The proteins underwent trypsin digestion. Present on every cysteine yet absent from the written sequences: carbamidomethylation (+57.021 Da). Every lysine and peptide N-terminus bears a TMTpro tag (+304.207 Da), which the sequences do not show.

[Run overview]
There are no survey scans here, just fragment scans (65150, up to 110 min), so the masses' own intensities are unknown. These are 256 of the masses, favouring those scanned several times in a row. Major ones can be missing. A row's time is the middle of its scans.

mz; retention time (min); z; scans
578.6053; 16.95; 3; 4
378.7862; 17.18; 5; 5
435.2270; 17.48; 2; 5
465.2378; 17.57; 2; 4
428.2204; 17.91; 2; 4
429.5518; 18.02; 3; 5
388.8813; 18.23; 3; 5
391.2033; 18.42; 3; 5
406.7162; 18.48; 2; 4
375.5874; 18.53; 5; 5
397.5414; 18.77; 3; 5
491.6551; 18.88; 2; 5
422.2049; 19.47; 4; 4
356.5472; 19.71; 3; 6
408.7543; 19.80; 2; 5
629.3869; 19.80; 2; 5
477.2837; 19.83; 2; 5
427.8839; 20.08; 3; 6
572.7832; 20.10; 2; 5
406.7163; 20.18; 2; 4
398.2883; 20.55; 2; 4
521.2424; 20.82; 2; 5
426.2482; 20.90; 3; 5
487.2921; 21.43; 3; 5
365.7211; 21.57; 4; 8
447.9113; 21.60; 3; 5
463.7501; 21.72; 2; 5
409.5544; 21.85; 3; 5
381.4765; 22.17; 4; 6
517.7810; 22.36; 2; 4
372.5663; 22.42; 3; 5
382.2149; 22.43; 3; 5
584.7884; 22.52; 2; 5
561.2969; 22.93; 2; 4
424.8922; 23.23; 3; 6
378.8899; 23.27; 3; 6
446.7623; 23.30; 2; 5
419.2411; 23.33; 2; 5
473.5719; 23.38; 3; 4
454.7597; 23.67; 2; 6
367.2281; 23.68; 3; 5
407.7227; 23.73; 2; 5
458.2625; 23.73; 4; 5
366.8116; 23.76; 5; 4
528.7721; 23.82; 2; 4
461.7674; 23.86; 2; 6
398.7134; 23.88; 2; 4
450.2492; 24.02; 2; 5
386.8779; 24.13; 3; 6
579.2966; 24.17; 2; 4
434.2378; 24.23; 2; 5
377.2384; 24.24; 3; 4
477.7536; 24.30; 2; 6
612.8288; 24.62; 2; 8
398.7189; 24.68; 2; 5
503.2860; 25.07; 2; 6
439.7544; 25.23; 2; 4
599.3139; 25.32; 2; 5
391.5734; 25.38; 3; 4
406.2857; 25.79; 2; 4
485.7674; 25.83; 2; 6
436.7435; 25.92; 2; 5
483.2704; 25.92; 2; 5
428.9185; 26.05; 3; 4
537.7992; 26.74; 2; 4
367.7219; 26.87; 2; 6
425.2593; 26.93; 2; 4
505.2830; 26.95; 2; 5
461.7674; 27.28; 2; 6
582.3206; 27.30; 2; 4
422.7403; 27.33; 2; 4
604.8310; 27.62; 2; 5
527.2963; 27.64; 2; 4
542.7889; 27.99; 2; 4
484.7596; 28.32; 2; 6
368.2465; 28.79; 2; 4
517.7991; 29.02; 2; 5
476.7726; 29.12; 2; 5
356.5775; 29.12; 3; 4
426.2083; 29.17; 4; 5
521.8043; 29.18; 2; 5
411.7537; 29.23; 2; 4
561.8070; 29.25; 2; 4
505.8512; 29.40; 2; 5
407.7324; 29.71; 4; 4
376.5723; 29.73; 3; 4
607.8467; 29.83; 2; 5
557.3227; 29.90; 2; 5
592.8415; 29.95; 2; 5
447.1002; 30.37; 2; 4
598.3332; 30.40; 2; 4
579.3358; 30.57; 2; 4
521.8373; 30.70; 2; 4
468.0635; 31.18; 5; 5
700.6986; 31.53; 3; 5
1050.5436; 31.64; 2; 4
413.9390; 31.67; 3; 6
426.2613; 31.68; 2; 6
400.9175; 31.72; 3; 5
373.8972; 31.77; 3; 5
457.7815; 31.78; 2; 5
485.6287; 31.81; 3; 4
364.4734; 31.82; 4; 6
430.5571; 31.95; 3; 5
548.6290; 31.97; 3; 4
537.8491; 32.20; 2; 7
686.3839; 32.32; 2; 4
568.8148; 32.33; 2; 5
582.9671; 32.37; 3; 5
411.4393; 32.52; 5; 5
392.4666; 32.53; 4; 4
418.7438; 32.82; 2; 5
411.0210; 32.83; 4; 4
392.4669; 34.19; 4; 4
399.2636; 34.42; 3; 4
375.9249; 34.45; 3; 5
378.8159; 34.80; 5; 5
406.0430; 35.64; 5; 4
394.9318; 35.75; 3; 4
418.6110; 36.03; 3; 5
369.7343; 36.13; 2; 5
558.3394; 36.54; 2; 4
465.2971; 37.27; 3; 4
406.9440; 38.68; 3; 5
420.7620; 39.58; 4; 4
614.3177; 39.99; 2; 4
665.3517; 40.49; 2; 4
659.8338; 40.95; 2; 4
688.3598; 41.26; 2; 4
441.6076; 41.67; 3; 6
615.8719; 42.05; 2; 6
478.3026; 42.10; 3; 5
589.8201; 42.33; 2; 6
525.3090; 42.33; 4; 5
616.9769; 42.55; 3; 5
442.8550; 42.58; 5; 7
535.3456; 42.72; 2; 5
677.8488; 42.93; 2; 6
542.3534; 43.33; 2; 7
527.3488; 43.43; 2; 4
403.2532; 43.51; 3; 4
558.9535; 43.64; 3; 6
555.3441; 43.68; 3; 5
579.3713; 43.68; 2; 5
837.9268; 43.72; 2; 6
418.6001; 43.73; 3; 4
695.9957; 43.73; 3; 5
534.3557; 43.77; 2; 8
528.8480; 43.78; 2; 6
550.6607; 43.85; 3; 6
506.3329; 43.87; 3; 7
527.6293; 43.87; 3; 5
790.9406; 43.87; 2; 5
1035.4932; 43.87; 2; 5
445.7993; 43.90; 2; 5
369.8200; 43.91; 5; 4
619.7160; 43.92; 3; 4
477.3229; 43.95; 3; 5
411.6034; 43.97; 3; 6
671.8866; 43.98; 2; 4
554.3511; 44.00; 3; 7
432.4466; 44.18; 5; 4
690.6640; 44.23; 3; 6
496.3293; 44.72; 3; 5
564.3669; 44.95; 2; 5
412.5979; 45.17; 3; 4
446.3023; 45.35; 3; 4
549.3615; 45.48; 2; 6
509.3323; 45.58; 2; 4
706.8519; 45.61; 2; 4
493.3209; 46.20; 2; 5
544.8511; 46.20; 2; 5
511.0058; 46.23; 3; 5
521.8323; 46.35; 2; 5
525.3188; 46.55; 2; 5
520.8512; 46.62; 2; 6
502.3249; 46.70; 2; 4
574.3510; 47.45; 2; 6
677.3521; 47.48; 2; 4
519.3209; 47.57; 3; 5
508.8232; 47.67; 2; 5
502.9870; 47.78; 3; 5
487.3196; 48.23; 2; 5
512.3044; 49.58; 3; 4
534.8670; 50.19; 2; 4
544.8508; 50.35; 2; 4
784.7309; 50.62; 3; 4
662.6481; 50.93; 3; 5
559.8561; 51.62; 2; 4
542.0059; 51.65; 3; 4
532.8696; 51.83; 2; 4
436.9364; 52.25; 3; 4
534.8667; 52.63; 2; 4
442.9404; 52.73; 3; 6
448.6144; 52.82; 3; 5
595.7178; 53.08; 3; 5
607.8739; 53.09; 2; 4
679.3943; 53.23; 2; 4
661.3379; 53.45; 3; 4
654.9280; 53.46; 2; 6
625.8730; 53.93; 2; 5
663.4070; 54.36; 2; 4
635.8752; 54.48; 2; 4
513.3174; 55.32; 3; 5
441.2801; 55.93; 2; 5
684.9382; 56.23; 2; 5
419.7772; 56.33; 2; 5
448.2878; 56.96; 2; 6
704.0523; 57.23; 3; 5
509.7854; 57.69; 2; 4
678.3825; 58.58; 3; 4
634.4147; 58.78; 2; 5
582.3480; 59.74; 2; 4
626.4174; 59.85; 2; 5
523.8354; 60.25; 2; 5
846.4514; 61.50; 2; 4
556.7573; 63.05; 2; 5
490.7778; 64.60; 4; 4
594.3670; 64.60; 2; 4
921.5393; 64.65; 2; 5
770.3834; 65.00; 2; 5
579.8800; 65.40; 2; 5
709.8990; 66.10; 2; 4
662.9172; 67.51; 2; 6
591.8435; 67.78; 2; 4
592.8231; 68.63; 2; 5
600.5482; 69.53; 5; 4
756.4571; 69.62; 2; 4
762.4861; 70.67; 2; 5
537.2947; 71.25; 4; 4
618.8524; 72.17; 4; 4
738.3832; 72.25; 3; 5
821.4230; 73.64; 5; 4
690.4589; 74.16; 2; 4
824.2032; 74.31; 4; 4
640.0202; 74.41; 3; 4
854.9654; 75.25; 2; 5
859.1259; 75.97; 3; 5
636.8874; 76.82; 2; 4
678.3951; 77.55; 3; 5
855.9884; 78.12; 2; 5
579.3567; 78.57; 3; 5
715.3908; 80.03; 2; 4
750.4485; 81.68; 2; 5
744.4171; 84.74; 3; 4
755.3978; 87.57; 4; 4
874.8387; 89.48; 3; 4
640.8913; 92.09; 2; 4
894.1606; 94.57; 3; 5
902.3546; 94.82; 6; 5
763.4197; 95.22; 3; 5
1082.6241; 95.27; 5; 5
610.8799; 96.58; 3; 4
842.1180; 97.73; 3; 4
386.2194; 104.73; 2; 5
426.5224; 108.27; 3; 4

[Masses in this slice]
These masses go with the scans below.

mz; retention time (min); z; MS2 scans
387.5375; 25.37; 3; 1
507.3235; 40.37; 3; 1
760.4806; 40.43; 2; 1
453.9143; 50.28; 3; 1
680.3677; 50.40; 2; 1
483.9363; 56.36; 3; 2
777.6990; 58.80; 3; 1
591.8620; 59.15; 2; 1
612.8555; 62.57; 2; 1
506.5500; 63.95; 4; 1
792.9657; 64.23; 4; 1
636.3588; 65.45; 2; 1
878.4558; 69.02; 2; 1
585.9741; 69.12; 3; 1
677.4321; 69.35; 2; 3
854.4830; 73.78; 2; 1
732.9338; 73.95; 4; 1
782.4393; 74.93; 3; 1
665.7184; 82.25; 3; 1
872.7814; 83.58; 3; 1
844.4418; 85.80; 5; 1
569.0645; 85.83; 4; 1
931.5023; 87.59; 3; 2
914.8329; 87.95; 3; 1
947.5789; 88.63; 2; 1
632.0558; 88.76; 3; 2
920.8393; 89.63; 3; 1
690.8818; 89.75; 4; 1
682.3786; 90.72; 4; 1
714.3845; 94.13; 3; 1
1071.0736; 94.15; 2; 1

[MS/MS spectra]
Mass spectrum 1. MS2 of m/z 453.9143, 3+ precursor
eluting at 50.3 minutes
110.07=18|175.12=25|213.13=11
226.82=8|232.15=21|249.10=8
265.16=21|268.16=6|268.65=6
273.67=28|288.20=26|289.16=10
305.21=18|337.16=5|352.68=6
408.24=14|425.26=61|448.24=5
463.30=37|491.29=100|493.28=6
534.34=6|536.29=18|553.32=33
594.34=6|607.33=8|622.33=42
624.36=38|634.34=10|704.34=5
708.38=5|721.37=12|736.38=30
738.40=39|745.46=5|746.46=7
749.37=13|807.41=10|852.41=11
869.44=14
Proposed sequence: WMNAQHLR
Confidence in the match: almost certain
Assignments: immonium H 110.07, y1 175.12, y3(2+) 213.13, y4-17(2+) 268.65, y2 288.20, cleaved tag 305.21, internal AQH 337.16, y3-17 408.24, y3 425.26, parent-17(3+) 448.24, a1 463.30, b1 491.29, y4-17 536.29, y4 553.32, a2 594.34, y5-17 607.33, b2 622.33, y5 624.36, a3 708.38, y6-17 721.37, b3 736.38, y6 738.40, b4 807.41, y7-17 852.41, y7 869.44

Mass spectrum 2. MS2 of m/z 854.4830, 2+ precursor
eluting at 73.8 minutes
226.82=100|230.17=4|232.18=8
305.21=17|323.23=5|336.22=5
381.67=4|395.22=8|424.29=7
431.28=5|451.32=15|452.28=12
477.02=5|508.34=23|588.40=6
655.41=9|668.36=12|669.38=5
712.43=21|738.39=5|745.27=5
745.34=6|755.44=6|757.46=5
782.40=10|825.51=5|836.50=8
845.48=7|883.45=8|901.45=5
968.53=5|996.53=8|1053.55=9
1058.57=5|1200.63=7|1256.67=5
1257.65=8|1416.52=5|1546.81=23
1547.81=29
Proposed sequence: FTDNTLGFGK
Confidence in the match: almost certain
Assignments: cleaved tag 305.21, a1 424.29, y1 451.32, b1 452.28, y2 508.34, y3 655.41, b3 668.36, y4 712.43, b4 782.40, y5 825.51, parent-18(2+) 845.48, b5 883.45, a6 968.53, b6 996.53, b7 1053.55, b8 1200.63, y9 1256.67, b9 1257.65

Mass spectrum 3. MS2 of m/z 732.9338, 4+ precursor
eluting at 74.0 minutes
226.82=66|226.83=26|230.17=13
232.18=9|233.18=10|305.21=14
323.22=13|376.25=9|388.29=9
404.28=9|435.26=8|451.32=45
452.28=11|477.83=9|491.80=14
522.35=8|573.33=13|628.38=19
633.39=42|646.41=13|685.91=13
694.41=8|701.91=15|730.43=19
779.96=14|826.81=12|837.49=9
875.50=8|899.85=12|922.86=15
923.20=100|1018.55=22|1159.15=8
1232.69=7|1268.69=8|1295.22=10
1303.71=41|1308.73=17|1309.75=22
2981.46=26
Proposed sequence: FLEKEFGVSAEEAKK
Confidence in the match: almost certain
Assignments: cleaved tag 305.21, y1 451.32, b1 452.28, y3(2+) 477.83, b5(2+) 628.38, y6-18(2+) 633.39, y7(2+) 685.91, b3 694.41, b6(2+) 701.91, b7(2+) 730.43, b8(2+) 779.96, b14(3+) 826.81, y10(2+) 837.49

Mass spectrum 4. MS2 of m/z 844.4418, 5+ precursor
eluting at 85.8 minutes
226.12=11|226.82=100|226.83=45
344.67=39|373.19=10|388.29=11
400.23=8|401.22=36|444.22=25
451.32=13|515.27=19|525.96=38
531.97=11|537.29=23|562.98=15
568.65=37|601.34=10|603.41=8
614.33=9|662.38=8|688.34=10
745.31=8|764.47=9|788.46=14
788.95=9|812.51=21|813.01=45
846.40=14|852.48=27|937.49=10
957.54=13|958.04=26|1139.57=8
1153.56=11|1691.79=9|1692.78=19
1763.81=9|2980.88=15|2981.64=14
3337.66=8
Proposed sequence: MHDLLDNKQPLPGAFAVAPYYEMALATDHPQR
Confidence in the match: highly likely
Assignments: internal PGA 226.12, b3(2+) 344.67, internal PGAF 373.19, y3 400.23, b4(2+) 401.22, internal PGAFA 444.22, b6(2+) 515.27, b8(3+) 525.96, y4 537.29, b9(3+) 568.65, internal DNK 662.38, b3 688.34, y14(2+) 846.40, b9(2+) 852.48, y8 937.49, b11(2+) 957.54, b11(2+) isotope 958.04, y10 1139.57, y14 1691.79

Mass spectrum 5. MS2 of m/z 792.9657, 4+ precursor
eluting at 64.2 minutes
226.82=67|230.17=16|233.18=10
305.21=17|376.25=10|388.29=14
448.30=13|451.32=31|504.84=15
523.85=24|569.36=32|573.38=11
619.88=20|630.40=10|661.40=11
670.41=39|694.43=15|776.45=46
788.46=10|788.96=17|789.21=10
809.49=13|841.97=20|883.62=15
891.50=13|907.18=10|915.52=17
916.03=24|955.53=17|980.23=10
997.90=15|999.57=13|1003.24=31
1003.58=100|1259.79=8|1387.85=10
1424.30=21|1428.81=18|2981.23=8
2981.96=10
Proposed sequence: ASKIETTPDMVQNVYKK
Confidence in the match: almost certain
Assignments: cleaved tag 305.21, b1 376.25, b3(2+) 448.30, y1 451.32, b4(2+) 504.84, y3(2+) 523.85, b5(2+) 569.36, y4(2+) 573.38, b6(2+) 619.88, y5(2+) 630.40, b7-18(2+) 661.40, b7(2+) 670.41, y6(2+) 694.43, b9(2+) 776.45, parent-18(4+) 788.46, y8(2+) 809.49, b10(2+) 841.97, y2 883.62, b11(2+) 891.50, y10(2+) 915.52, y10(2+) isotope 916.03, b12(2+) 955.53, y5 1259.79, y6 1387.85

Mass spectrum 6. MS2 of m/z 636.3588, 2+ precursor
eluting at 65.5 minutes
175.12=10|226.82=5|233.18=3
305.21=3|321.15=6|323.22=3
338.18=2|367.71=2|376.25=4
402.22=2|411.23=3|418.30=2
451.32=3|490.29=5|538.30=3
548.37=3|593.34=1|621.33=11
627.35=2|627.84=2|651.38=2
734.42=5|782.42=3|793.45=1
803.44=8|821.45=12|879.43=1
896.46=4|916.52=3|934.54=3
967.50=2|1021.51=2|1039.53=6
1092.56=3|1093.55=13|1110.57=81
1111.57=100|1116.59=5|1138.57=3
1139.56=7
Proposed sequence: ANMLSIYR
Confidence in the match: almost certain
Assignments: y1 175.12, cleaved tag 305.21, y2-17 321.15, y2 338.18, b1 376.25, b2 490.29, y4 538.30, a3 593.34, b3 621.33, parent-18(2+) 627.35, parent-17(2+) 627.84, y5 651.38, b4 734.42, y6 782.42, a5 793.45, b5-18 803.44, b5 821.45, y7-17 879.43, y7 896.46, b6-18 916.52, b6 934.54

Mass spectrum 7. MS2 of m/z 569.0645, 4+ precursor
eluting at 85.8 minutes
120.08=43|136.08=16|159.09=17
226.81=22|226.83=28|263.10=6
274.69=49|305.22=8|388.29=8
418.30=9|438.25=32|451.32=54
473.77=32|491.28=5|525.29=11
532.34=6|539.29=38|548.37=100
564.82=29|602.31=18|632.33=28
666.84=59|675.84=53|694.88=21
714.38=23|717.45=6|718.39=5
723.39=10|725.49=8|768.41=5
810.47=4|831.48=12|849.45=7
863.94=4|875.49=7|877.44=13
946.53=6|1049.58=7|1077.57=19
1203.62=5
Proposed sequence: RVEADAMWSLFDPK
Confidence in the match: highly likely
Assignments: immonium F 120.08, immonium W 159.09, internal FD 263.10, y2(2+) 274.69, cleaved tag 305.22, b5(2+) 438.25, y1 451.32, b6(2+) 473.77, b7(2+) 539.29, y2 548.37, b8(2+) 632.33, b9-18(2+) 666.84, b9(2+) 675.84, b10-18(2+) 723.39, y4 810.47, b5 875.49, b6 946.53, a7 1049.58, b7 1077.57

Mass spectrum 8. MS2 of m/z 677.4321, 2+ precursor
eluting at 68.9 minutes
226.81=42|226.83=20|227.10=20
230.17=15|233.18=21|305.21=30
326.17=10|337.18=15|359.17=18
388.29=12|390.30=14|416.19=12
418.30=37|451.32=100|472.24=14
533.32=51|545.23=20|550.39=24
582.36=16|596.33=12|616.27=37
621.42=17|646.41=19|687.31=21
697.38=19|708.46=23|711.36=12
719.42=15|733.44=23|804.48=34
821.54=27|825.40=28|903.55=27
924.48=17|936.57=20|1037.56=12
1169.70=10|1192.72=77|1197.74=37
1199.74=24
Proposed sequence: IDLSAVK
Confidence in the match: almost certain
Assignments: cleaved tag 305.21, a1 390.30, b1 418.30, y1 451.32, b2 533.32, y2 550.39, y3 621.42, b3 646.41, y4 708.46, b4 733.44, b5 804.48, y5 821.54, b6 903.55, y6 936.57
Looks chimeric with: YENNVLYIHMK/3 at m/z 678.04, with y2 582.36, b3 711.36, y3 719.42, b4 825.40, b5 924.48, b6 1037.56

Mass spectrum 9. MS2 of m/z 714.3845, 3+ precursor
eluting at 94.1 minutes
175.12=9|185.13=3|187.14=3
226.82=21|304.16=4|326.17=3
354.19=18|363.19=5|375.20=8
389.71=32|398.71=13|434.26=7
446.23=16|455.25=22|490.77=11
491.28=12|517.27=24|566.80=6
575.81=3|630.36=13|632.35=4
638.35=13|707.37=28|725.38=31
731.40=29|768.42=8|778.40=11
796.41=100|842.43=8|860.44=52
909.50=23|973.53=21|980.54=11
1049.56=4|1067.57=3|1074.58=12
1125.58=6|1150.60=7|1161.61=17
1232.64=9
Proposed sequence: EGFSALASTIETLAAAER
Confidence in the match: almost certain
Assignments: y1 175.12, internal AL 185.13, y2 304.16, y3 375.20, b1 434.26, y4 446.23, b2 491.28, y5 517.27, y6 630.36, b3 638.35, b4-18 707.37, b4 725.38, y7 731.40, a5 768.42, b5-18 778.40, b5 796.41, y8-18 842.43, y8 860.44, b6 909.50, y9 973.53, b7 980.54, b8-18 1049.56, b8 1067.57, y10 1074.58, b9-18 1150.60, y11 1161.61, y12 1232.64

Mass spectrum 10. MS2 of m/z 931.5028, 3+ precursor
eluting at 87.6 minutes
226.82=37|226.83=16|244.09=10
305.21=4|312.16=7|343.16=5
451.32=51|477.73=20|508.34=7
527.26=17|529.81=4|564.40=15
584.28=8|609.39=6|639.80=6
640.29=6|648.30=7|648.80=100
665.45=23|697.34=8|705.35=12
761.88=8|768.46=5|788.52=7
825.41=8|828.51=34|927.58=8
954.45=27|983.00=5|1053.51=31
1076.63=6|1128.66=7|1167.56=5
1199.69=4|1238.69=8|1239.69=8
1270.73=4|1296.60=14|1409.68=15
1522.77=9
Proposed sequence: SSW[Dioxidation]QEVNELIAASNVYTIK
Confidence in the match: highly likely
Assignments: internal NE 244.09, cleaved tag 305.21, internal EVN 343.16, y1 451.32, y2 564.40, y3 665.45, b3 697.34, b4 825.41, y4 828.51, y5 927.58, b5 954.45, b6 1053.51, y7 1128.66, b7 1167.56, y8 1199.69, y9 1270.73, b8 1296.60, b9 1409.68, b10 1522.77

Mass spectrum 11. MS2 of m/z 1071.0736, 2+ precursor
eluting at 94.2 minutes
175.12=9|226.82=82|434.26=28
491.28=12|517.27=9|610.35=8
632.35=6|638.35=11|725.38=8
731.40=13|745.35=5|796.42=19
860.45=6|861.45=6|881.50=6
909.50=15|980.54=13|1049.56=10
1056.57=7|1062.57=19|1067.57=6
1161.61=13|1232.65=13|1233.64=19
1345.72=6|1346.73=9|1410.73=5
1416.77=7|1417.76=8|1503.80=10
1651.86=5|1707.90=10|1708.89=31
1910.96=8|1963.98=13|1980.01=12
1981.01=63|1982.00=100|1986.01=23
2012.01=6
The same neutral mass as scan 9, at another charge and at about the same time. The peaks in common include that scan's b7, b8, y1, y5, y7, y8, y11 and y12.
Proposed sequence: EGFSALASTIETLAAAER
Confidence in the match: almost certain
Assignments: y1 175.12, b1 434.26, b2 491.28, y5 517.27, a3 610.35, b3 638.35, b4 725.38, y7 731.40, b5 796.42, y8 860.45, a6 881.50, b6 909.50, b7 980.54, b8-18 1049.56, y10-18 1056.57, parent-17(2+) 1062.57, b8 1067.57, y11 1161.61, y12 1232.65, y13 1345.72, y13 isotope 1346.73, y14 1416.77, y15 1503.80, y17 1707.90

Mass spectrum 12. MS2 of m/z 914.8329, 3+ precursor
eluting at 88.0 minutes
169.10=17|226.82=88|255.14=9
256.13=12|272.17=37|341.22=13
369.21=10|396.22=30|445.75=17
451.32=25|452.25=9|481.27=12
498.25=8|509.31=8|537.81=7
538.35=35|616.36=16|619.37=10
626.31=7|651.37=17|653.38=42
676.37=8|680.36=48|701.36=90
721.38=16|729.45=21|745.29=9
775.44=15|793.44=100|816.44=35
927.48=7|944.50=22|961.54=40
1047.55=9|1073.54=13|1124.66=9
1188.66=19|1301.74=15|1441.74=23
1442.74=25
Proposed sequence: M[Oxidation]IDLPALNLPTGLEQYDSK
Confidence in the match: almost certain
Assignments: internal PA 169.10, internal PTG 256.13, internal LNL 341.22, internal LPTG 369.21, internal PALN 396.22, y1 451.32, b1 452.25, internal PTGLE 498.25, internal PALNL 509.31, y2 538.35, b3-64 616.36, internal PTGLEQ 626.31, y3 653.38, b3 680.36, y10(2+) 721.38, b4-64 729.45, b4-18 775.44, b4 793.44, y4 816.44, y5-17 927.48, y5 944.50, b6 961.54, y6 1073.54, b8-64 1124.66, b8 1188.66, b9 1301.74, y10 1441.74, y10 isotope 1442.74

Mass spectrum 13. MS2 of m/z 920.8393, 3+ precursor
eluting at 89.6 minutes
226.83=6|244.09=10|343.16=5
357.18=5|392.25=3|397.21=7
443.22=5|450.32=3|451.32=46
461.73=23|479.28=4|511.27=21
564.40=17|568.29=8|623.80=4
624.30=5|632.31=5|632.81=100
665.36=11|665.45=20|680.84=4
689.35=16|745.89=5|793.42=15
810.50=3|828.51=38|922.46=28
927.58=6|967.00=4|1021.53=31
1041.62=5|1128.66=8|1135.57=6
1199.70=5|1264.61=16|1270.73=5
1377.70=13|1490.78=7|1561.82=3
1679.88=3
Against scan 10, the neutral mass is about 31.99 Da lighter. Recurring here: that scan's y1, y2, y3, y4, y5, y7, y8 and y9. Shifted by that mass: that scan's b3 to 665.36, b4 to 793.42, b5 to 922.46, b6 to 1021.53, b7 to 1135.57.
Proposed sequence: SSWQEVNELIAASNVYTIK
Confidence in the match: almost certain
Assignments: internal NE 244.09, internal EVN 343.16, internal QEV 357.18, b1 392.25, y1 451.32, b2 479.28, y2 564.40, b3 665.36, y3 665.45, b4 793.42, y4-18 810.50, y4 828.51, b5 922.46, y5 927.58, b6 1021.53, y6 1041.62, y7 1128.66, b7 1135.57, y8 1199.70, b8 1264.61, y9 1270.73, b9 1377.70, b10 1490.78, b11 1561.82

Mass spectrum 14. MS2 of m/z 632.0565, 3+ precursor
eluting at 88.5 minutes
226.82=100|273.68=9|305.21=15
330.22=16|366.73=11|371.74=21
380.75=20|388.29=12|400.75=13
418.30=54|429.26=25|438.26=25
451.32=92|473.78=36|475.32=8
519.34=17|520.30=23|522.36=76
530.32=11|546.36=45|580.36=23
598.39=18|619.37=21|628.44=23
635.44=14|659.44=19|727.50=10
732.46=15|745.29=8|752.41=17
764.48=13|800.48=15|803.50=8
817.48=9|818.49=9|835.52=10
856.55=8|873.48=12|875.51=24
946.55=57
Proposed sequence: IQLTDAIAELAK
Confidence in the match: almost certain
Assignments: cleaved tag 305.21, b1 418.30, y1 451.32, y2 522.36, b2 546.36, y3 635.44, b3 659.44, y4 764.48, y5-17 818.49, y5 835.52, b5 875.51, b6 946.55

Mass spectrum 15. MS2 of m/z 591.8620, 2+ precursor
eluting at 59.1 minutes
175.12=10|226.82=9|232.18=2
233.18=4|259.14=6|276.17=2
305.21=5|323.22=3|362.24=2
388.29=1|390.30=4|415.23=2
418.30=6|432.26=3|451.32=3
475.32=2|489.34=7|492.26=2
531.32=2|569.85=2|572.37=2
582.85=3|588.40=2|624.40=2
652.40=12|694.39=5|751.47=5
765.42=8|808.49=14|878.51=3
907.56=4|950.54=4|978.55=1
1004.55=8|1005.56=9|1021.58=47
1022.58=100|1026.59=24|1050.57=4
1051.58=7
Proposed sequence: LAYVGVTR
Confidence in the match: almost certain
Assignments: y1 175.12, y2-17 259.14, y2 276.17, cleaved tag 305.21, a1 390.30, y4-17 415.23, b1 418.30, y4 432.26, b2 489.34, y5 531.32, parent-18(2+) 582.85, a3 624.40, b3 652.40, y6 694.39, b4 751.47, y7 765.42, b5 808.49, b6 907.56

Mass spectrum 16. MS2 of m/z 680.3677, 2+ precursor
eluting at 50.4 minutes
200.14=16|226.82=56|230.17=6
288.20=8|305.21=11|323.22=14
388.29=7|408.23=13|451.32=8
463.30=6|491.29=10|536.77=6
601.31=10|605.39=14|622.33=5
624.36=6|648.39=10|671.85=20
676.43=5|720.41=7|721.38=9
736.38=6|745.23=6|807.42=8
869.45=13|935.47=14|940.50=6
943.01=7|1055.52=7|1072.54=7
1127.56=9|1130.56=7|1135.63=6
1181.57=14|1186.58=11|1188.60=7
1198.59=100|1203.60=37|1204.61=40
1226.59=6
The same neutral mass as scan 1, at another charge and at about the same time. Recurring here: that scan's b1, b2, b3, b4, y2, y5 and y7.
Proposed sequence: WMNAQHLR
Confidence in the match: almost certain
Assignments: y2 288.20, cleaved tag 305.21, y3-17 408.23, a1 463.30, b1 491.29, b6(2+) 536.77, b2 622.33, y5 624.36, parent-17(2+) 671.85, y6-17 721.38, b3 736.38, b4 807.42, y7 869.45, b5 935.47, b6-17 1055.52, b6 1072.54

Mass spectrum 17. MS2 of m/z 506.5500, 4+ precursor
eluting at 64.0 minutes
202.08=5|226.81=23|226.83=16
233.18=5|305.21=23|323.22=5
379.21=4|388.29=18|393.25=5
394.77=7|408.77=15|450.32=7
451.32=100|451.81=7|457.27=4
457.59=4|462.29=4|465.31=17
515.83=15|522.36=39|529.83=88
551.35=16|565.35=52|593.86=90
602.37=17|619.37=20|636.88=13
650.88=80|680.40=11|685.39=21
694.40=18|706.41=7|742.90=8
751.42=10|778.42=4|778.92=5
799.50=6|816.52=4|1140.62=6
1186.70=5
Proposed sequence: LRELIEAGNSNAK
Confidence in the match: almost certain
Assignments: internal NS 202.08, cleaved tag 305.21, b4(2+) 408.77, y1 451.32, b5(2+) 465.31, y2 522.36, b6(2+) 529.83, b7(2+) 565.35, b8(2+) 593.86, y3-17 619.37, b9(2+) 650.88, b10-18(2+) 685.39, b10(2+) 694.40, y4-17 706.41, b11-17(2+) 742.90, b11(2+) 751.42, b12-17(2+) 778.42, b12-17(2+) isotope 778.92, b4-17 799.50, b4 816.52, b8 1186.70

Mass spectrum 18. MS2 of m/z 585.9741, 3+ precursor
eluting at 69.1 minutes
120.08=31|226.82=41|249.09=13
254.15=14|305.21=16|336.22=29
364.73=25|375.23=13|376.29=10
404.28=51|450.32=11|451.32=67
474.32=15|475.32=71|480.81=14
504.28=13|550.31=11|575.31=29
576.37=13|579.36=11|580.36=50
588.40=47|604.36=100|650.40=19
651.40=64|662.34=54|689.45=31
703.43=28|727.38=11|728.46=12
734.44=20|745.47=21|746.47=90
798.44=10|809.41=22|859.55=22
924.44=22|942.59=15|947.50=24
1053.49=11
Proposed sequence: VAEVEDFSAESIR
Confidence in the match: almost certain
Assignments: immonium F 120.08, cleaved tag 305.21, y3 375.23, a1 376.29, b1 404.28, b2 475.32, y4 504.28, y5 575.31, a3 576.37, b3 604.36, y6 662.34, b4 703.43, y7 809.41, y8 924.44, b6 947.50, y9 1053.49

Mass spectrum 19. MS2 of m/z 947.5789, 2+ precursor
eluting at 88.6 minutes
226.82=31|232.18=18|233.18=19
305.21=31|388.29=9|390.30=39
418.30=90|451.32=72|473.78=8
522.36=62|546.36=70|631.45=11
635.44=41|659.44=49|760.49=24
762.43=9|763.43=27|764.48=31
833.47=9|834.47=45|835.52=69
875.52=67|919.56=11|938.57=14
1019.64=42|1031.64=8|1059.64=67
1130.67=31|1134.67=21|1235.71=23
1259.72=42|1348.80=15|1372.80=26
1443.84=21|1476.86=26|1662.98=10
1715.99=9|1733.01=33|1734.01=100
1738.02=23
Same neutral mass as scan 14, in a different charge state and at about the same time. Recurring here: scan 14's b2, b3, b5, y1, y2, y3, y4 and y5.
Proposed sequence: IQLTDAIAELAK
Confidence in the match: almost certain
Assignments: cleaved tag 305.21, a1 390.30, b1 418.30, y1 451.32, y2 522.36, b2 546.36, a3 631.45, y3 635.44, b3 659.44, b4 760.49, y4 764.48, y5 835.52, b5 875.52, parent-18(2+) 938.57, y7 1019.64, a7 1031.64, b7 1059.64, b8 1130.67, y8 1134.67, y9 1235.71, b9 1259.72, y10 1348.80, b10 1372.80, b11 1443.84, y11 1476.86

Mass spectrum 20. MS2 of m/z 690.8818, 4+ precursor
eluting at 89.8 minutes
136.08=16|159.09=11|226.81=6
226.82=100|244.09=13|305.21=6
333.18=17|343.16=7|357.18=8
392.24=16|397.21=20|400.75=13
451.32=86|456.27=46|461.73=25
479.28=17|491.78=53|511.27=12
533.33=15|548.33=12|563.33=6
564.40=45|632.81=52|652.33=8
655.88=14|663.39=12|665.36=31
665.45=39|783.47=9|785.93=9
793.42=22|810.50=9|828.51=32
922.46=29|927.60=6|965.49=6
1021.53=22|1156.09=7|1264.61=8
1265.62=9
Same neutral mass as scan 13, at another charge and at about the same time. The peaks in common include that scan's b4, b5, b6, b8, y1, y2, y3 and y4.
Proposed sequence: SSWQEVNELIAASNVYTIK
Confidence in the match: almost certain
Assignments: immonium Y 136.08, immonium W 159.09, internal NE 244.09, cleaved tag 305.21, internal EVN 343.16, internal QEV 357.18, y1 451.32, b2 479.28, y2 564.40, b3 665.36, y3 665.45, b4 793.42, y4-18 810.50, y4 828.51, b5 922.46, b6 1021.53, b8 1264.61, b8 isotope 1265.62

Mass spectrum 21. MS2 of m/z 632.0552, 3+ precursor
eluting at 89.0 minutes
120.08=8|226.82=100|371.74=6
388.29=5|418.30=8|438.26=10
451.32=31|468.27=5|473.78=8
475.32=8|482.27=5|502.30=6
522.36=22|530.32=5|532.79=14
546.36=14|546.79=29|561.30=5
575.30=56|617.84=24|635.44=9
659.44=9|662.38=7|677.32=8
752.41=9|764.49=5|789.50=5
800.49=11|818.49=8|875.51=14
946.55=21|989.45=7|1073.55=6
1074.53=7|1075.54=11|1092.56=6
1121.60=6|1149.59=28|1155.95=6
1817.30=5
The same neutral mass as scan 19, at another charge and at about the same time. The peaks in common include scan 19's b1, b2, b3, b5, y1, y2, y3 and y4.
Proposed sequence: IQLTDAIAELAK
Confidence in the match: almost certain
Assignments: b1 418.30, y1 451.32, y2 522.36, b2 546.36, y3 635.44, b3 659.44, y4 764.49, y5-17 818.49, b5 875.51, b6 946.55

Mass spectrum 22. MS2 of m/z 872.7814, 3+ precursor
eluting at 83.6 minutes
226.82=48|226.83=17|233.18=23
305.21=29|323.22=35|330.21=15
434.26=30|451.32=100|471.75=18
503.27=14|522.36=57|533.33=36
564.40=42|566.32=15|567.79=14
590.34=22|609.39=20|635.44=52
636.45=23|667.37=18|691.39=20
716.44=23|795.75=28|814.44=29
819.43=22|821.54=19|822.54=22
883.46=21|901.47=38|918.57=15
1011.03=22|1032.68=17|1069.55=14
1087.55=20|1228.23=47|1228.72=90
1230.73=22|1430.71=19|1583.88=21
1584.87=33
Proposed sequence: NFTFSWVAGDLDQN[Deamidated]GHAK
Confidence in the match: highly likely
Could also be: NFTFSWVAGDLDQ[Deamidated]NGHAK (less likely)
Assignments under the best match: cleaved tag 305.21, y3(2+) 330.21, y1 451.32, y6-17(2+) 471.75, y2 522.36, b2 566.32, b3 667.37, y4 716.44, b4 814.44, b5-18 883.46, b5 901.47, b6-18 1069.55, b6 1087.55, y11 1430.71

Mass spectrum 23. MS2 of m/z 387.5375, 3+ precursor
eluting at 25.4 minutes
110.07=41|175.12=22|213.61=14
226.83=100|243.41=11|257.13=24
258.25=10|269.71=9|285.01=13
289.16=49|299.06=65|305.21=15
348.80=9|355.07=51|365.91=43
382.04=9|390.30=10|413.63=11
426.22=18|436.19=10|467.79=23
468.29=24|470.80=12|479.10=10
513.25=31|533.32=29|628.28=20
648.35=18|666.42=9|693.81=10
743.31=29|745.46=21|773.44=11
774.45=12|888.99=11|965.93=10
Proposed sequence: IDN[Deamidated]SHGGR
Confidence in the match: almost certain
Assignments: immonium H 110.07, y1 175.12, y4(2+) 213.61, y5(2+) 257.13, y3 289.16, cleaved tag 305.21, a1 390.30, y4 426.22, y5 513.25, b2 533.32, y6 628.28, b3 648.35, y7 743.31

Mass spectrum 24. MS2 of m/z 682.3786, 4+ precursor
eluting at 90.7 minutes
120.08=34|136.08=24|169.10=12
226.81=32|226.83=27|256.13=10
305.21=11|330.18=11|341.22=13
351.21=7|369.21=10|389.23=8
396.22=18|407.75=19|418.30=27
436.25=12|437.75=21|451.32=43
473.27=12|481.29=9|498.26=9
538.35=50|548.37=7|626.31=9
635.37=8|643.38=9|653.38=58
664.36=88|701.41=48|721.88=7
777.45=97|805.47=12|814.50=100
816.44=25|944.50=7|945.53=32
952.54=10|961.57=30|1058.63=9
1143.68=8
Relative to scan 12, the neutral mass is about 15.99 Da lighter. Recurring here: that scan's y1, y2, y3, y4 and y5. Shifted by that mass: scan 12's b1 to 436.25, b3 to 664.36, b4 to 777.45, b6 to 945.53.
Proposed sequence: MIDLPALNLPTGLEQYDSK
Confidence in the match: almost certain
Assignments: immonium Y 136.08, internal PA 169.10, internal PTG 256.13, cleaved tag 305.21, internal LNL 341.22, internal LPTG 369.21, internal PALN 396.22, b1 436.25, y1 451.32, internal PTGLE 498.26, y2 538.35, internal PTGLEQ 626.31, y3-18 635.37, y3 653.38, b3 664.36, b4 777.45, y4 816.44, y5 944.50, b6 945.53, b7 1058.63

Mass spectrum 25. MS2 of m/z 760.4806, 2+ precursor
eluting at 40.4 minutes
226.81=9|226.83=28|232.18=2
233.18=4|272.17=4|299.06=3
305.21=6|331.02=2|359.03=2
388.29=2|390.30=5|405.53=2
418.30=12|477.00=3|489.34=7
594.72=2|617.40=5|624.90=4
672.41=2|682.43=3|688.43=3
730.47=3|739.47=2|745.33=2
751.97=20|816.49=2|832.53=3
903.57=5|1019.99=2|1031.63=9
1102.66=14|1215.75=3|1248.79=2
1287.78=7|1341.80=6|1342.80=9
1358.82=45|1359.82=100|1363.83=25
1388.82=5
Proposed sequence: LAQAQKPR
Confidence in the match: almost certain
Assignments: y2 272.17, cleaved tag 305.21, a1 390.30, b1 418.30, b2 489.34, b3 617.40, b6(2+) 624.90, b4 688.43, parent-17(2+) 751.97, b5 816.49, y4 832.53, y5 903.57, y6 1031.63, y7 1102.66, b6 1248.79

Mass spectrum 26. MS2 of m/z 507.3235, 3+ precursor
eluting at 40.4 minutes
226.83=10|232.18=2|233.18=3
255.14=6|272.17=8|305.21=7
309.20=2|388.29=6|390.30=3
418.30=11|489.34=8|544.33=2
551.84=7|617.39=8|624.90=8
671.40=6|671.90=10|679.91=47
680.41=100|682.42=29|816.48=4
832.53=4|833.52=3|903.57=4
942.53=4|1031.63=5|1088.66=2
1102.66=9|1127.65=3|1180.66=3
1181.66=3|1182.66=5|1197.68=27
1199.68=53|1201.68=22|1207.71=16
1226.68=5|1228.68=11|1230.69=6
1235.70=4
The same neutral mass as scan 25, in a different charge state and at about the same time. Shared peaks include that scan's b3, b5, b6(2+), y2, y4, y5, y6 and y7.
Proposed sequence: LAQAQKPR
Confidence in the match: almost certain
Assignments: y2-17 255.14, y2 272.17, cleaved tag 305.21, a1 390.30, b1 418.30, b2 489.34, y7(2+) 551.84, b3 617.39, b6(2+) 624.90, b4-17 671.40, b5 816.48, y4 832.53, y5 903.57, y6 1031.63, y7 1102.66

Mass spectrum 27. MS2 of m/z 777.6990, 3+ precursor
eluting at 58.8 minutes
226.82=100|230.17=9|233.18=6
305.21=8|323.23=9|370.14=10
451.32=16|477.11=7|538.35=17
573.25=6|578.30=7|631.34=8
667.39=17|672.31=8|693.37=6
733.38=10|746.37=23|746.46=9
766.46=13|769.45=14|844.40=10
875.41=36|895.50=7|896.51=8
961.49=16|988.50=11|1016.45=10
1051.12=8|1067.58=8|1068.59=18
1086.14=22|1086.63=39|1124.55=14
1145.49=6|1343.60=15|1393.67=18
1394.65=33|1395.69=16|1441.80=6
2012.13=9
Proposed sequence: YYDELPTEGN[Deamidated]EHGQAFR
Confidence in the match: highly likely
Assignments: cleaved tag 305.21, y10(2+) 573.25, y5 578.30, b2 631.34, y12(2+) 672.31, b3 746.37, y7 844.40, b4 875.41, b5 988.50, y9 1016.45, y10 1145.49, y12 1343.60

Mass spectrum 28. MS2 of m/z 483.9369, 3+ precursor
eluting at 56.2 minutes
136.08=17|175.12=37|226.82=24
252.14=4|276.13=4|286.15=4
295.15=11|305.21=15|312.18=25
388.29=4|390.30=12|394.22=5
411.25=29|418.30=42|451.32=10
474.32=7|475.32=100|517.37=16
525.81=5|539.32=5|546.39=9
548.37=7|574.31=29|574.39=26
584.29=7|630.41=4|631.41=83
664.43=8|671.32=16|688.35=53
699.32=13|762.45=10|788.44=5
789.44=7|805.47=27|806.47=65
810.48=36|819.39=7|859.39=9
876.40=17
Proposed sequence: LGVGMNYVHR
Confidence in the match: almost certain
Assignments: immonium Y 136.08, y1 175.12, y2-17 295.15, cleaved tag 305.21, y2 312.18, a1 390.30, y3-17 394.22, y3 411.25, b1 418.30, b2 475.32, a3 546.39, y4 574.31, b3 574.39, b4 631.41, y5-17 671.32, y5 688.35, b5 762.45, y6 819.39, y7-17 859.39, y7 876.40

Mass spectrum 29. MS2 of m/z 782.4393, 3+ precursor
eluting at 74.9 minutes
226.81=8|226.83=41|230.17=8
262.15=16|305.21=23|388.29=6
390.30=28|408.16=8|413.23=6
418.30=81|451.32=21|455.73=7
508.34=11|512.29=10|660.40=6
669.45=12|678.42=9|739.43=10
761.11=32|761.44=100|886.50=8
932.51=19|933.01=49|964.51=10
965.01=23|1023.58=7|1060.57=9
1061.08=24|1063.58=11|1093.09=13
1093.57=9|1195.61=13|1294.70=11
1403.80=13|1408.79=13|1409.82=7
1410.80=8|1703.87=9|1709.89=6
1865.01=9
Proposed sequence: IPYM[Oxidation]IIVGDKEAESR
Confidence in the match: highly likely
Assignments: y2 262.15, cleaved tag 305.21, a1 390.30, internal PYM[Oxidation] 408.16, b1 418.30, y6(2+) 512.29, b3-18 660.40, b3 678.42, parent-64(3+) 761.11, y14-64(2+) 932.51, y14(2+) 964.51, y6 1023.58, y8 1195.61, y9 1294.70

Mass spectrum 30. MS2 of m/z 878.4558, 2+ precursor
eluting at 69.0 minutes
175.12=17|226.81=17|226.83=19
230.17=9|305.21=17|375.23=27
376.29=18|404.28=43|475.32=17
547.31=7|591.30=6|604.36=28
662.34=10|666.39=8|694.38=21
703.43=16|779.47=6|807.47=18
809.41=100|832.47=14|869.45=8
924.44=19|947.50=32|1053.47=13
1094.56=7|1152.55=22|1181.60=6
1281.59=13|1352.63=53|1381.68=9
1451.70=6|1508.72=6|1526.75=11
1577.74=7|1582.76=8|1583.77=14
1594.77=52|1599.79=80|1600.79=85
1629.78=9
Same neutral mass as scan 18, in a different charge state and at about the same time. Shared peaks include that scan's b3, b4, b6, y3, y6, y7, y8 and y9.
Proposed sequence: VAEVEDFSAESIR
Confidence in the match: almost certain
Assignments: y1 175.12, cleaved tag 305.21, y3 375.23, a1 376.29, b1 404.28, b2 475.32, b3 604.36, y6 662.34, b4 703.43, y7 809.41, b5 832.47, parent-18(2+) 869.45, y8 924.44, b6 947.50, y9 1053.47, b7 1094.56, y10 1152.55, b8 1181.60, y11 1281.59, y12 1352.63, b10 1381.68

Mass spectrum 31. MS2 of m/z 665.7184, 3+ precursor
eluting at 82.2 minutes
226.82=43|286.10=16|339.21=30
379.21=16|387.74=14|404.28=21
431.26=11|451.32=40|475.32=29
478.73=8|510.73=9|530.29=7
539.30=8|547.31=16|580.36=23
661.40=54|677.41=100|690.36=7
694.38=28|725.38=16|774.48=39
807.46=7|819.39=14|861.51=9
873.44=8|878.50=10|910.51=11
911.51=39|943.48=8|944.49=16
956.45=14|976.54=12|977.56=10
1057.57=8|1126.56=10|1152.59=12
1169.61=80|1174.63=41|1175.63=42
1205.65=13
Proposed sequence: VAWLSDTAGLPEK
Confidence in the match: almost certain
Assignments: y3(2+) 339.21, b1 404.28, y1 451.32, b2 475.32, y2 580.36, b3 661.40, y3 677.41, b4 774.48, b5 861.51, b6 976.54, b9 1205.65

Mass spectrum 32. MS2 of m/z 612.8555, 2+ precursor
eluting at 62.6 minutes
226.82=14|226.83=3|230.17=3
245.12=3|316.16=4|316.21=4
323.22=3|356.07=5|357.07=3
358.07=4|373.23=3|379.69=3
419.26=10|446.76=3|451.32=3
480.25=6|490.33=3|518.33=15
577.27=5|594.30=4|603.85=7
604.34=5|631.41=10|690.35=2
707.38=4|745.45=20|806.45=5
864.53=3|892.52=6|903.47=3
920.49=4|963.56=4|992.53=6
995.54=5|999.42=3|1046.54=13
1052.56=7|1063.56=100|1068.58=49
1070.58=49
Proposed sequence: NVLNFASR
Confidence in the match: almost certain
Assignments: y2-17 245.12, y3-17 316.16, b1 419.26, y4 480.25, a2 490.33, b2 518.33, y5-17 577.27, y5 594.30, parent-18(2+) 603.85, parent-17(2+) 604.34, b3 631.41, y6-17 690.35, y6 707.38, b4 745.45, y7 806.45, a5 864.53, b5 892.52, b6 963.56

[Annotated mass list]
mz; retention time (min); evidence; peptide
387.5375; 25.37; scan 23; IDN[Deamidated]SHGGR
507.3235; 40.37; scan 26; LAQAQKPR
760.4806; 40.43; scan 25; LAQAQKPR
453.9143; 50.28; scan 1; WMNAQHLR
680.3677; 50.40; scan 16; WMNAQHLR
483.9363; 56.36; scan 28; LGVGMNYVHR
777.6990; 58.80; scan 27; YYDELPTEGN[Deamidated]EHGQAFR
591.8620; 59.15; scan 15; LAYVGVTR
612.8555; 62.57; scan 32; NVLNFASR
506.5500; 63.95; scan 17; LRELIEAGNSNAK
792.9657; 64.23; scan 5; ASKIETTPDMVQNVYKK
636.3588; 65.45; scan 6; ANMLSIYR
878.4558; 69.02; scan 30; VAEVEDFSAESIR
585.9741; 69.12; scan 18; VAEVEDFSAESIR
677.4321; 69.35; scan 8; IDLSAVK
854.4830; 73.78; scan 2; FTDNTLGFGK
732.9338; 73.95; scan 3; FLEKEFGVSAEEAKK
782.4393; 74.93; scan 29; IPYM[Oxidation]IIVGDKEAESR
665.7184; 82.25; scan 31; VAWLSDTAGLPEK
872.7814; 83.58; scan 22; NFTFSWVAGDLDQN[Deamidated]GHAK (site uncertain)
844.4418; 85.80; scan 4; MHDLLDNKQPLPGAFAVAPYYEMALATDHPQR
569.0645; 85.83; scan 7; RVEADAMWSLFDPK
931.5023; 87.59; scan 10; SSW[Dioxidation]QEVNELIAASNVYTIK
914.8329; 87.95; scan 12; M[Oxidation]IDLPALNLPTGLEQYDSK
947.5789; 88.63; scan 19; IQLTDAIAELAK
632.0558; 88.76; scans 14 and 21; IQLTDAIAELAK
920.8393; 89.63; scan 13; SSWQEVNELIAASNVYTIK
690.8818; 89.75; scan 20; SSWQEVNELIAASNVYTIK
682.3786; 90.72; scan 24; MIDLPALNLPTGLEQYDSK
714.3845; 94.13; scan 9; EGFSALASTIETLAAAER
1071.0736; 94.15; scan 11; EGFSALASTIETLAAAER